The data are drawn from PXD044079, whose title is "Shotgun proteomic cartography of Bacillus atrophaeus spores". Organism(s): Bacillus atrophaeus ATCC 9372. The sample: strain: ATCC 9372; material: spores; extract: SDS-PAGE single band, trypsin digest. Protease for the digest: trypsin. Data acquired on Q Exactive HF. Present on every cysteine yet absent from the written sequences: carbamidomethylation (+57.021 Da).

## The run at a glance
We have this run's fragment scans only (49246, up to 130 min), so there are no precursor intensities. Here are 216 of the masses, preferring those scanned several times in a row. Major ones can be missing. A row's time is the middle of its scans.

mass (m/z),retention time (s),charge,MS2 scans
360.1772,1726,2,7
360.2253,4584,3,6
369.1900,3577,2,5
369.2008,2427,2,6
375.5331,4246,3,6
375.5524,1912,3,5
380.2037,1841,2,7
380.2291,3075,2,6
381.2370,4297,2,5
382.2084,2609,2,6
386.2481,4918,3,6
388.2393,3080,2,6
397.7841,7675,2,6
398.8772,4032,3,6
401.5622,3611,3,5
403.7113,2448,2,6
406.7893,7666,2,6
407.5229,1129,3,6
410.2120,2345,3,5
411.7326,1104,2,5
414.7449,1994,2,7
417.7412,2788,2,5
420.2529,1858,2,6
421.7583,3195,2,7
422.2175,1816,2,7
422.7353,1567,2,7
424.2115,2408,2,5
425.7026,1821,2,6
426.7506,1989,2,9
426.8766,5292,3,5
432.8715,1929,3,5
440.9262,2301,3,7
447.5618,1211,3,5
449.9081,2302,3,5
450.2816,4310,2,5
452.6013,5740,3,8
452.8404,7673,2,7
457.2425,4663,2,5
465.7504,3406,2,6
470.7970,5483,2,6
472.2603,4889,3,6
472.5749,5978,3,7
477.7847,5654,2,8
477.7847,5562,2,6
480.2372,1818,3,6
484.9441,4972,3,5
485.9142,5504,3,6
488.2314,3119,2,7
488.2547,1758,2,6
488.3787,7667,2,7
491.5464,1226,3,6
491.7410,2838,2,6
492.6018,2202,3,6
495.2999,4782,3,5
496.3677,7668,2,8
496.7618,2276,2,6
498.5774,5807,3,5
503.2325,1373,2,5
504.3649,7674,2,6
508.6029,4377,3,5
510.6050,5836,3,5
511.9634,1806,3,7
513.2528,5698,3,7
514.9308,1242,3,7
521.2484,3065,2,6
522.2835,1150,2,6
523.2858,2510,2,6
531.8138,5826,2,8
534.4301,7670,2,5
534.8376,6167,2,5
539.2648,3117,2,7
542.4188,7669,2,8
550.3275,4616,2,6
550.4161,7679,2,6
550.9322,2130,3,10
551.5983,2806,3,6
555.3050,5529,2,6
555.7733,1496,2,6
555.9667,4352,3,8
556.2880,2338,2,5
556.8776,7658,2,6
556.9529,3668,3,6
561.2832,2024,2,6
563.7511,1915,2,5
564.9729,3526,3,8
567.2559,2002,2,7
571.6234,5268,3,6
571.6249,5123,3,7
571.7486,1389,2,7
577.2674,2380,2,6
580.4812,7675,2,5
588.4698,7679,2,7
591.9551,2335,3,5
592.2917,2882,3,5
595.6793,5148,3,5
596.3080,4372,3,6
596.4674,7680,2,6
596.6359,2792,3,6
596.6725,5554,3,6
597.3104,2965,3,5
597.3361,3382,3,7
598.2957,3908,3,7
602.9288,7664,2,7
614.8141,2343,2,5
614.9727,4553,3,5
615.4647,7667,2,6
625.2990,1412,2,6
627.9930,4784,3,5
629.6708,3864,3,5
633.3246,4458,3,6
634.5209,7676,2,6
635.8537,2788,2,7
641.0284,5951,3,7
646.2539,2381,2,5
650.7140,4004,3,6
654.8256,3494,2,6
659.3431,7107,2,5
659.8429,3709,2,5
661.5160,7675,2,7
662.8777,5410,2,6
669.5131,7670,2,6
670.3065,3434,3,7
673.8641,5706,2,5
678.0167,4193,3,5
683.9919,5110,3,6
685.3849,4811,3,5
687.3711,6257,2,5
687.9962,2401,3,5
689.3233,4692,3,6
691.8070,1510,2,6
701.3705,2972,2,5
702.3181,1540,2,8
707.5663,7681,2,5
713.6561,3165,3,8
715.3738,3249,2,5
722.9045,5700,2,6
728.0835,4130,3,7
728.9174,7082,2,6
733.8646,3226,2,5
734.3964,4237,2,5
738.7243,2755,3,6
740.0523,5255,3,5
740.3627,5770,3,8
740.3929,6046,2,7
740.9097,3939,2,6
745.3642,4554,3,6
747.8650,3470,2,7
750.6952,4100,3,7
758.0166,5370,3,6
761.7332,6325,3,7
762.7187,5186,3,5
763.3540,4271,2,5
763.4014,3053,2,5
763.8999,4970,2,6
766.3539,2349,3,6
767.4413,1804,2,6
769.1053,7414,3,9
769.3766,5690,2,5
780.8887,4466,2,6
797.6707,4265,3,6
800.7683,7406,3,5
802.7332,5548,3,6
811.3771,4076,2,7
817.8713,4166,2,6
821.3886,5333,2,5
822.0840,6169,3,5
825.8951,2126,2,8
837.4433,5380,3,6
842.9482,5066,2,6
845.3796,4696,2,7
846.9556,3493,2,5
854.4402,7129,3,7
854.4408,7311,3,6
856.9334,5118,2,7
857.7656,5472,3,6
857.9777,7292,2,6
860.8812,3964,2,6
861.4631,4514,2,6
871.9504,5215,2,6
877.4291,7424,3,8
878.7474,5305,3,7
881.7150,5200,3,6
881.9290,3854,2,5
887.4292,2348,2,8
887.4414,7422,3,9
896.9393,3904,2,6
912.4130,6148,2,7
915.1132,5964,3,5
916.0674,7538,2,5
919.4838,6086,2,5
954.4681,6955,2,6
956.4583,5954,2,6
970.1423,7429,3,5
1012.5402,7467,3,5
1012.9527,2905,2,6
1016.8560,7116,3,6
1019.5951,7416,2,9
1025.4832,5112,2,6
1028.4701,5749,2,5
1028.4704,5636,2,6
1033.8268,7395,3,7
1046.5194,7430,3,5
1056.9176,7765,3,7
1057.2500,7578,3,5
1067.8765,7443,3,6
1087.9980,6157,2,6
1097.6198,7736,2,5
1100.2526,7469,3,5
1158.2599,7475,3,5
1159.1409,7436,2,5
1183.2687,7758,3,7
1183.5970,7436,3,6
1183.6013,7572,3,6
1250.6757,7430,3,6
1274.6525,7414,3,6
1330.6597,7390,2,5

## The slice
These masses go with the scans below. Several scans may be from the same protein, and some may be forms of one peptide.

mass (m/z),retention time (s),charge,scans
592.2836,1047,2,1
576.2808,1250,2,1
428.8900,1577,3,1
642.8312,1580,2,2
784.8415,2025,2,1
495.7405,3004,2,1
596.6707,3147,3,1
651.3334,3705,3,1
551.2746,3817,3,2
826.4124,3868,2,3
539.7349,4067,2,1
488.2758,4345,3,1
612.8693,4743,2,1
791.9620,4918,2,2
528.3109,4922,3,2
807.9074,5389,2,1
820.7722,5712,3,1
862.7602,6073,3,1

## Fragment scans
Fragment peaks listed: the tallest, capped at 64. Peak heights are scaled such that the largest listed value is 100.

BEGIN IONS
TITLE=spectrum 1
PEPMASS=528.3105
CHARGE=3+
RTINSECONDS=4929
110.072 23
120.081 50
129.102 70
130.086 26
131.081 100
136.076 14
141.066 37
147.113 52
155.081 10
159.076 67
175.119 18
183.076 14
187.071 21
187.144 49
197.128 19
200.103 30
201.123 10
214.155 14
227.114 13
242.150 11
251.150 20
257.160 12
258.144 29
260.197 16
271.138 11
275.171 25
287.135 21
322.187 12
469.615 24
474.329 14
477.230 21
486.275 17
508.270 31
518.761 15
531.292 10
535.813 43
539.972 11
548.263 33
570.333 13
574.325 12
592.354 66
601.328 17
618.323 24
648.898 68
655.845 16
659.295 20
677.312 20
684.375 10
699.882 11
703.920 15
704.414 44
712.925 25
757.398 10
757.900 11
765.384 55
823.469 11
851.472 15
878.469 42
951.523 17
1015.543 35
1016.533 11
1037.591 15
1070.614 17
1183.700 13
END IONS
Hits:
1. SAQLLVERPDLTIK [0.99]
From: Porphobilinogen deaminase (hemC, A0ABM5LZL0)
Peak assignments:
y1-18 129.102
y1-17 130.086
a2 131.081
b2-18 141.066
y1 147.113
b2 159.076
y2 260.197
b3 287.135
y4 474.329
y8^2 486.275
y9^2 535.813
y10^2 592.354
y11^2 648.898
y12-18^2 703.920
y12-17^2 704.414
y12^2 712.925
y9 1070.614
y10 1183.700

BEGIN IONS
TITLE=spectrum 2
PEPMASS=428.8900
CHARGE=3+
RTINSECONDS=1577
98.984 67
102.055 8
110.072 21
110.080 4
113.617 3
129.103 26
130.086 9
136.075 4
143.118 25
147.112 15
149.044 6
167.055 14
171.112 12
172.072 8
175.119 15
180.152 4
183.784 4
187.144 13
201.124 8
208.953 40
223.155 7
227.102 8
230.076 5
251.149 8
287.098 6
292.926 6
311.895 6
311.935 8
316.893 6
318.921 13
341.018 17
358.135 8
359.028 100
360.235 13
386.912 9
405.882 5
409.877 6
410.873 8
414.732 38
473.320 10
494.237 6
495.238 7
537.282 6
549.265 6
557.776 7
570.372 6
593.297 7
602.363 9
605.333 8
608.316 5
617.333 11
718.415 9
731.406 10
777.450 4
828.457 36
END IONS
Hits:
1. VAGNDPEEIGKR [0.99]
From: Porphobilinogen deaminase (hemC, A0ABM5LZL0)
Peak assignments:
imm E 102.055
a2 143.118
b2 171.112
y1 175.119
GND internal 287.098
AGND internal 358.135
y3 360.235
y7^2 414.732
y4 473.320
y10-17^2 549.265
y10^2 557.776
y11^2 593.297
y5 602.363
y6 731.406
y7 828.457

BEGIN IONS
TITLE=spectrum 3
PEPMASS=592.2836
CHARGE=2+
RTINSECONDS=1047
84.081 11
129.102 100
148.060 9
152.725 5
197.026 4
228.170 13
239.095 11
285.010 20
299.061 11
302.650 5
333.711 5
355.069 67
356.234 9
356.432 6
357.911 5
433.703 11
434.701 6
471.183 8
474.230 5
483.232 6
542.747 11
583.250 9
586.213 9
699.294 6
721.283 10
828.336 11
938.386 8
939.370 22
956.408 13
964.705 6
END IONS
Hits:
1. VKQELDHDAE [0.99]
From: Porphobilinogen deaminase (hemC, A0ABM5LZL0)
Peak assignments:
imm K-17 84.081
y1 148.060
b2 228.170
y4 471.183
b8-18^2 474.230
b8^2 483.232
y9^2 542.747
y5 586.213
y6 699.294
y7 828.336
y8-18 938.386
y8-17 939.370

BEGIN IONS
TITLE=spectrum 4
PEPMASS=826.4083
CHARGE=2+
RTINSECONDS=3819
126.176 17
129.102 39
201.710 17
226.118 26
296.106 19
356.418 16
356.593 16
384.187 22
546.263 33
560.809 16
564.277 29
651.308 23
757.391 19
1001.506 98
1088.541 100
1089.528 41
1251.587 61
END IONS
Hits:
1. TGNKYSPFPEELNR [0.90]
From: UDP-N-acetylglucosamine 2-epimerase (non-hydrolyzing) (BATR1942_15730, A0ABM5M1R5)
Peak assignments:
b4-17 384.187
b5-18 546.263
b5 564.277
b6 651.308
y6 757.391
y8 1001.506
y9 1088.541
y10 1251.587

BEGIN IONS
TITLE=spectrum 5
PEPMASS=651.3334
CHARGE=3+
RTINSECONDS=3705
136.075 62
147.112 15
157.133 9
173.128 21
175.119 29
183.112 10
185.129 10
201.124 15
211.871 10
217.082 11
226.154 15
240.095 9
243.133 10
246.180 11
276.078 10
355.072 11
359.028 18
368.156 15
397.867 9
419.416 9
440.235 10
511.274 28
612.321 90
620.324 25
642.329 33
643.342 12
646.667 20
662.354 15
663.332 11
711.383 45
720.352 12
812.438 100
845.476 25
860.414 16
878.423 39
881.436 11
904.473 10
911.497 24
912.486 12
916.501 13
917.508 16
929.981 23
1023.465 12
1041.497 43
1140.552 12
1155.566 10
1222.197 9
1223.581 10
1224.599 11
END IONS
Hits:
1. KYQEIESYVTVTAQHR [0.99]
From: UDP-N-acetylglucosamine 2-epimerase (non-hydrolyzing) (BATR1942_15730, A0ABM5M1R5)
Peak assignments:
imm Y 136.075
VT-28 internal 173.128
y1 175.119
VT-18 internal 183.112
VT internal 201.124
ES internal 217.082
EI internal 243.133
y3 440.235
y4 511.274
y5 612.321
b5 662.354
y6 711.383
y7 812.438
b7-18 860.414
b7 878.423
y8 911.497
b8 1041.497
b9 1140.552
b10-18 1223.581

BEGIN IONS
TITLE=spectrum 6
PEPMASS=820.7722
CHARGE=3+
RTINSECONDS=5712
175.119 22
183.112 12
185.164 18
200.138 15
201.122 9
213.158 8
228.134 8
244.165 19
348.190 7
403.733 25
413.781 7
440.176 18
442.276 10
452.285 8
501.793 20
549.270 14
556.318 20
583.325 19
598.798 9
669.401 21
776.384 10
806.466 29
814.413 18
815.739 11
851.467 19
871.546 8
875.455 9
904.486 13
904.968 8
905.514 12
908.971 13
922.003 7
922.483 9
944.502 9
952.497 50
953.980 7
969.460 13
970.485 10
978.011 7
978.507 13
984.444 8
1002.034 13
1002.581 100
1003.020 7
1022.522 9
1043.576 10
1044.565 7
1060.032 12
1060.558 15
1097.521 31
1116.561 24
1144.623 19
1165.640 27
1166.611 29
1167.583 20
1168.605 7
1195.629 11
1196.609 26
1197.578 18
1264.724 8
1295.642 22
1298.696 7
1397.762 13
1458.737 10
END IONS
Hits:
1. IVEEFHDVQVVYPVHLNPAVR [0.99]
From: UDP-N-acetylglucosamine 2-epimerase (non-hydrolyzing) (BATR1942_15730, A0ABM5M1R5)
Peak assignments:
y1 175.119
a2 185.164
VQ-28 internal 200.138
b2 213.158
VQ internal 228.134
y7^2 403.733
y4 442.276
y9^2 501.793
b9^2 549.270
y5 556.318
y10^2 583.325
b10^2 598.798
y6 669.401
y7 806.466
y8 905.514
y16^2 922.003
b8 969.460
y9 1002.581
b9 1097.521
y10 1165.640
b10 1196.609
y11 1264.724
b11 1295.642
b12 1458.737

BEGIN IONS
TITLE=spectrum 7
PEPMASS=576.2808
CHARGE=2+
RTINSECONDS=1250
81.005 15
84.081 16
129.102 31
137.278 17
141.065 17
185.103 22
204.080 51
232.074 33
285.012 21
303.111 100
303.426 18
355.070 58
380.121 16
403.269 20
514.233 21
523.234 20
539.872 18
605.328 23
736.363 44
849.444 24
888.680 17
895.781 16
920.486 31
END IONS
Hits:
1. CAALMSDKGAK [0.99]
From: Porphobilinogen deaminase (hemC, A0ABM5LZL0)
Peak assignments:
imm K-17 84.081
y1-18 129.102
a2 204.080
b2 232.074
b3 303.111
y4 403.269
y6 605.328
y7 736.363
y8 849.444
y9 920.486

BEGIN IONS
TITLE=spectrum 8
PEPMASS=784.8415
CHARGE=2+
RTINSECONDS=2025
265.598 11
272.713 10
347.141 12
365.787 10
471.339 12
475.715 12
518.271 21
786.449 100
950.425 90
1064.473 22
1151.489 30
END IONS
Hits:
1. MSQASNPYGDGQASR [0.90]
From: UDP-N-acetylglucosamine 2-epimerase (non-hydrolyzing) (BATR1942_15730, A0ABM5M1R5)
Peak assignments:
b3 347.141
y9^2 475.715
y5 518.271
y9 950.425
y10 1064.473
y11 1151.489

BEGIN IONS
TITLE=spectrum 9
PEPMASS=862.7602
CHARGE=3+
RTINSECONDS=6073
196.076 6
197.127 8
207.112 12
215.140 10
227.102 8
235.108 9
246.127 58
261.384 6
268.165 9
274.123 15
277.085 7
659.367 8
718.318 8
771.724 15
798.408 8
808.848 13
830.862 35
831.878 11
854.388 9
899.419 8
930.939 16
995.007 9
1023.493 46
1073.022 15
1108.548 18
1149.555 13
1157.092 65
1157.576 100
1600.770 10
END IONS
Hits:
1. CLPAVGQGALAIECRESDEELLR [0.90]
From: Porphobilinogen deaminase (hemC, A0ABM5LZL0)
Peak assignments:
a2 246.127
PAV internal 268.165
b2 274.123
y5 659.367
y11^2 718.318
y16^2 930.939
y17^2 995.007
y18^2 1023.493
y19^2 1073.022
y20^2 1108.548
y21^2 1157.092

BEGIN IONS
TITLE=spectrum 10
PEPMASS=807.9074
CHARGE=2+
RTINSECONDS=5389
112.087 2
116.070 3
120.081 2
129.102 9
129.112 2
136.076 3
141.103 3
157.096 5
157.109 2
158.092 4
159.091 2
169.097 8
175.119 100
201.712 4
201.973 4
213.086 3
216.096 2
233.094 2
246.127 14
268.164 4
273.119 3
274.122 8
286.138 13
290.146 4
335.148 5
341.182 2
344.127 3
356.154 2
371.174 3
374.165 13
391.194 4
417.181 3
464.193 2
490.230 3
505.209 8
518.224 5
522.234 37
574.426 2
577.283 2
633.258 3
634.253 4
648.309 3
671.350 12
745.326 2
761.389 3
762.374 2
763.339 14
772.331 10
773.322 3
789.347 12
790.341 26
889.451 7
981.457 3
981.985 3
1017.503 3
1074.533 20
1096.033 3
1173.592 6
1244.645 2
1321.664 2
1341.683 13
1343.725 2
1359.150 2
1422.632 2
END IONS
Hits:
1. CLPAVGQGALAIECR [0.99]
From: Porphobilinogen deaminase (hemC, A0ABM5LZL0)
Peak assignments:
imm R-17 112.087
VG-28 internal 129.102
imm R 129.112
PA-28 internal 141.103
VG internal 157.096
y1-18 157.109
y1-17 158.092
PA internal 169.097
y1 175.119
a2 246.127
PAV internal 268.164
b2 274.122
y2 335.148
b3 371.174
y3 464.193
y4 577.283
y5 648.309
y13^2 671.350
y6 761.389
y8 889.451
y9 1017.503
y10 1074.533
y11 1173.592
y12 1244.645
y13 1341.683

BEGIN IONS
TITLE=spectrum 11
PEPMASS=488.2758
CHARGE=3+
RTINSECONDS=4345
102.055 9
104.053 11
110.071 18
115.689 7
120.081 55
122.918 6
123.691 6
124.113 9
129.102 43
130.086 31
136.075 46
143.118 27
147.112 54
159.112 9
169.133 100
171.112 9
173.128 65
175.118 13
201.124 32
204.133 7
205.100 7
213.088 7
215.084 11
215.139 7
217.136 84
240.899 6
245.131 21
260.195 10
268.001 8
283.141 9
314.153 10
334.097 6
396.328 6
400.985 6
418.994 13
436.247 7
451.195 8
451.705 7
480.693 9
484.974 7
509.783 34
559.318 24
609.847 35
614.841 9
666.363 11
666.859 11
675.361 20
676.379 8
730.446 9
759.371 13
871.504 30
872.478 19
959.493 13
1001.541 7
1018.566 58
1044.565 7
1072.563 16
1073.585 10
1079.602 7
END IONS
Hits:
1. IMTVFGTRPEAIK [0.99]
From: UDP-N-acetylglucosamine 2-epimerase (non-hydrolyzing) (BATR1942_15730, A0ABM5M1R5)
Peak assignments:
imm E 102.055
imm M 104.053
imm F 120.081
y1-18 129.102
y1-17 130.086
y1 147.112
TV-28 internal 173.128
TV internal 201.124
a2 217.136
b2 245.131
y2 260.195
y8^2 436.247
y9^2 509.783
y10^2 559.318
y11^2 609.847
y12-18^2 666.363
y12-17^2 666.859
y12^2 675.361
y8 871.504
y9-17 1001.541
y9 1018.566

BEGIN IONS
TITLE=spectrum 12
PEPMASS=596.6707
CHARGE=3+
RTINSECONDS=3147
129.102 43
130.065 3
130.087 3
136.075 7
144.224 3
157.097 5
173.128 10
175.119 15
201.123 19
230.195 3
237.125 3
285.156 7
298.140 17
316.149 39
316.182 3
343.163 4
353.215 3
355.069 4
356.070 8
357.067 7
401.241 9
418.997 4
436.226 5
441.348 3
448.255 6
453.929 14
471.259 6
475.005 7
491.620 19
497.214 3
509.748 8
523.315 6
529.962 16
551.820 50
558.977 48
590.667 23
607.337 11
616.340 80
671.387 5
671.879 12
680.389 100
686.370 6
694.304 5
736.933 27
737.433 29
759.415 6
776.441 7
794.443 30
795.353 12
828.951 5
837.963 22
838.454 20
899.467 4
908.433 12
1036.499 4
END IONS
Hits:
1. LSDIKEGGVIGTSSLRR [0.99]
From: Porphobilinogen deaminase (hemC, A0ABM5LZL0)
Peak assignments:
a2 173.128
y1 175.119
b2 201.123
b3-18 298.140
b3 316.149
EGGV internal 343.163
y14^3 491.620
y10^2 523.315
y15^3 529.962
y11^2 551.820
y16^3 558.977
p-18^3 590.667
y12-18^2 607.337
y12^2 616.340
y13-18^2 671.387
y13-17^2 671.879
y13^2 680.389
b6 686.370
y14^2 736.933
y14^2 M+1 737.433
y7-17 759.415
y7 776.441
y15^2 794.443
y16-18^2 828.951
y16^2 837.963
Likely co-fragmented peptide: GVQLTEEGMTK (2+), giving b2 157.097, b3 285.156, y6 694.304, y7 795.353, y8 908.433, y9 1036.499

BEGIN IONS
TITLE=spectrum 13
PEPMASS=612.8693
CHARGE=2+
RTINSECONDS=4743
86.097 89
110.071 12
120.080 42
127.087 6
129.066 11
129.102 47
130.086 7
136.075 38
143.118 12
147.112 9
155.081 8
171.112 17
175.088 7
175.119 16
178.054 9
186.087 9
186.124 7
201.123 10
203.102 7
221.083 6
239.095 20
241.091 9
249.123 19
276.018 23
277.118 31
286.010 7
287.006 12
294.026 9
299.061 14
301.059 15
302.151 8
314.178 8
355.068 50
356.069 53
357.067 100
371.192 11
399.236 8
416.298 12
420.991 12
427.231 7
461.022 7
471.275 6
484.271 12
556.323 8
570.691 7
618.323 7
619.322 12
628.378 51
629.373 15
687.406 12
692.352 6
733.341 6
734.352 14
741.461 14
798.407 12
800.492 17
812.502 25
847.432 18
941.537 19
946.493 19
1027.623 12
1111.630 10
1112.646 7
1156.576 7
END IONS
Hits:
1. IGLEALPDKLR [0.99]
From: Probable cell division protein WhiA (whiA, A0ABM5M1K4)
Peak assignments:
imm L/I 86.097
a2 143.118
b2 171.112
y1 175.119
GLEA internal 371.192
y3 416.298
y8^2 471.275
b5 484.271
y10^2 556.323
y5 628.378
y6 741.461
y7 812.502
y8 941.537
y10 1111.630

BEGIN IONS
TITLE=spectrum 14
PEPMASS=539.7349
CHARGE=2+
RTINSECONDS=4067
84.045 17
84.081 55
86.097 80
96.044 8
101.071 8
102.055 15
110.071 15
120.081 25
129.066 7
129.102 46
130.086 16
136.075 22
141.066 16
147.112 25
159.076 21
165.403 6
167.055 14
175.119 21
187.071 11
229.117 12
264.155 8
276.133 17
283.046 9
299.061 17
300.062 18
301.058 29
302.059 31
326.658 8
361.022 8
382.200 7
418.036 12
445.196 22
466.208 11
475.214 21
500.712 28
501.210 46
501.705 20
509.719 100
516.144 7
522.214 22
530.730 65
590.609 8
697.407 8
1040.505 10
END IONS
Hits: unassigned

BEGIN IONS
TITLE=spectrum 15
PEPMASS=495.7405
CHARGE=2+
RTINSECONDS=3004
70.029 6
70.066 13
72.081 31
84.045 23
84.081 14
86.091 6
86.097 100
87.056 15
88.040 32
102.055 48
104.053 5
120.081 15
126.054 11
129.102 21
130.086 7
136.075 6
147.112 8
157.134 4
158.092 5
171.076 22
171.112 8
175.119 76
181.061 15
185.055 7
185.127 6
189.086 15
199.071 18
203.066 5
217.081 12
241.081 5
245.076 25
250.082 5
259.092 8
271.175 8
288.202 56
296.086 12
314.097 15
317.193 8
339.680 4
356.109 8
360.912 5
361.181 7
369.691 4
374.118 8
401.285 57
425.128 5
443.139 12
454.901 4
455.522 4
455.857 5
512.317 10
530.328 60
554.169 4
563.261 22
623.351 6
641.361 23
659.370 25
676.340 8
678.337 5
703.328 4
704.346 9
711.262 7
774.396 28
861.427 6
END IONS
Hits:
1. ESDEELLR [0.99]
From: Porphobilinogen deaminase (hemC, A0ABM5LZL0)
Peak assignments:
imm E-18 84.045
imm L/I 86.097
imm D 88.040
a1 102.055
y1-17 158.092
y1 175.119
SD-18 internal 185.055
a2 189.086
b2-18 199.071
SD internal 203.066
b2 217.081
EE-18 internal 241.081
DE internal 245.076
EE internal 259.092
y2-17 271.175
y2 288.202
b3-18 314.097
DEE-18 internal 356.109
DEE internal 374.118
y3 401.285
b4-18 443.139
y4-18 512.317
y4 530.328
y5-18 641.361
y5 659.370
y6 774.396
y7 861.427

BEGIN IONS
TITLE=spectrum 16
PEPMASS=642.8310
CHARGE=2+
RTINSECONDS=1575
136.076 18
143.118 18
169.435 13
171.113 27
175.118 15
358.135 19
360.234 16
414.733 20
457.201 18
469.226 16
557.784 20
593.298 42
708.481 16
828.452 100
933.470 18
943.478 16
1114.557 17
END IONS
Same neutral mass as scan 2, at another charge and at about the same time. The peaks in common include that scan's b2, y1, y3, y7, y7^2, y10^2 and y11^2.
Hits:
1. VAGNDPEEIGKR [0.99]
From: Porphobilinogen deaminase (hemC, A0ABM5LZL0)
Peak assignments:
a2 143.118
b2 171.113
y1 175.118
AGND internal 358.135
y3 360.234
y7^2 414.733
b5 457.201
PEEI internal 469.226
y10^2 557.784
y11^2 593.298
y7 828.452
y8 943.478
y10 1114.557

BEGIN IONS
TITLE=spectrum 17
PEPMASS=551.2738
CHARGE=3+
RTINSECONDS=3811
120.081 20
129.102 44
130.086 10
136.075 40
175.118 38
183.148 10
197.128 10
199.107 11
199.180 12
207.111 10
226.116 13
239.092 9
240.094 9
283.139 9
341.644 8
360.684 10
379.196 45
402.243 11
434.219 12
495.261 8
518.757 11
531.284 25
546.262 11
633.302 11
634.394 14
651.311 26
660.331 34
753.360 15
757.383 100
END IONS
Hits:
1. TGNKYSPFPEELNR [0.90]
From: UDP-N-acetylglucosamine 2-epimerase (non-hydrolyzing) (BATR1942_15730, A0ABM5M1R5)
Peak assignments:
imm F 120.081
imm Y 136.075
y1 175.118
y6^2 379.196
y3 402.243
y4 531.284
b5-18 546.262
b6-18 633.302
b6 651.311
y5 660.331
y6 757.383

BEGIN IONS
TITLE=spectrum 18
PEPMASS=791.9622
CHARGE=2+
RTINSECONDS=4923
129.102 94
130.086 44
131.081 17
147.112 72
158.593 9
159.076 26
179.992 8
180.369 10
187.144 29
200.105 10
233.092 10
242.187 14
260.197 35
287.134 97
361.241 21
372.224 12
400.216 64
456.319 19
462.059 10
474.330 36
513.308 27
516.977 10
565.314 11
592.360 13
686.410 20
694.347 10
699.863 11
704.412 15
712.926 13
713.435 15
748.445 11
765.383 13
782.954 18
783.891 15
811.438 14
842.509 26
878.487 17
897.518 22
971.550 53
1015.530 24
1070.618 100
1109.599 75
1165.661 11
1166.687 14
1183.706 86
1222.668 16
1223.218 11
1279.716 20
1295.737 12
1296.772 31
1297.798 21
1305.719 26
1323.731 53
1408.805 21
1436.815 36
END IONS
The same neutral mass as scan 1, in a different charge state and at about the same time. The peaks in common include scan 1's b3, y1, y2, y4, y9, y10, y10^2 and y12^2.
Hits:
1. SAQLLVERPDLTIK [0.99]
From: Porphobilinogen deaminase (hemC, A0ABM5LZL0)
Peak assignments:
y1-18 129.102
y1-17 130.086
a2 131.081
y1 147.112
b2 159.076
y2-18 242.187
y2 260.197
b3 287.134
y3 361.241
a4 372.224
b4 400.216
y4-18 456.319
y4 474.330
b5 513.308
y10^2 592.360
y6 686.410
y12-17^2 704.412
y12^2 712.926
y13^2 748.445
p-18^2 782.954
y7 842.509
b8 897.518
y8 971.550
y9 1070.618
b10 1109.599
y10-17 1166.687
y10 1183.706
b11 1222.668
a12 1295.737
y11 1296.772
b12-18 1305.719
b12 1323.731
b13 1436.815

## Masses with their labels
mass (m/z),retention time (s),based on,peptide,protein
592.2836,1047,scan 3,VKQELDHDAE,hemC
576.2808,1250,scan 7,CAALMSDKGAK,hemC
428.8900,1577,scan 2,VAGNDPEEIGKR,hemC
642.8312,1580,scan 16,VAGNDPEEIGKR,hemC
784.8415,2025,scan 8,MSQASNPYGDGQASR,UDP-N-acetylglucosamine 2-epimerase (non-hydrolyzing) (A0ABM5M1R5)
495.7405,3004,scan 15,ESDEELLR,hemC
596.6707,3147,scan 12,LSDIKEGGVIGTSSLRR,hemC
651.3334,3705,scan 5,KYQEIESYVTVTAQHR,UDP-N-acetylglucosamine 2-epimerase (non-hydrolyzing) (A0ABM5M1R5)
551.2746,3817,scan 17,TGNKYSPFPEELNR,UDP-N-acetylglucosamine 2-epimerase (non-hydrolyzing) (A0ABM5M1R5)
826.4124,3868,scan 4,TGNKYSPFPEELNR,UDP-N-acetylglucosamine 2-epimerase (non-hydrolyzing) (A0ABM5M1R5)
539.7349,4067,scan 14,unknown,-
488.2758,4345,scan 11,IMTVFGTRPEAIK,UDP-N-acetylglucosamine 2-epimerase (non-hydrolyzing) (A0ABM5M1R5)
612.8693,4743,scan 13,IGLEALPDKLR,whiA
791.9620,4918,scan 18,SAQLLVERPDLTIK,hemC
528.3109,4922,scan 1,SAQLLVERPDLTIK,hemC
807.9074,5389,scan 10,CLPAVGQGALAIECR,hemC
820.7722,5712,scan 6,IVEEFHDVQVVYPVHLNPAVR,UDP-N-acetylglucosamine 2-epimerase (non-hydrolyzing) (A0ABM5M1R5)
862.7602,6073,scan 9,CLPAVGQGALAIECRESDEELLR,hemC

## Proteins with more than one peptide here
- Scans 1, 2, 3, 7, 9, 10, 12, 15, 16 and 18: 8 peptides of Porphobilinogen deaminase (hemC, A0ABM5LZL0). These scans cover residues 114-144, 191-213, 276-298 and 304-313 of its 313 residues.
- Scans 4, 5, 6, 8, 11 and 17: 5 peptides of UDP-N-acetylglucosamine 2-epimerase (non-hydrolyzing) (BATR1942_15730, A0ABM5M1R5). These scans cover residues 6-18, 28-43, 125-138, 226-246 and 343-357 of its 380 residues.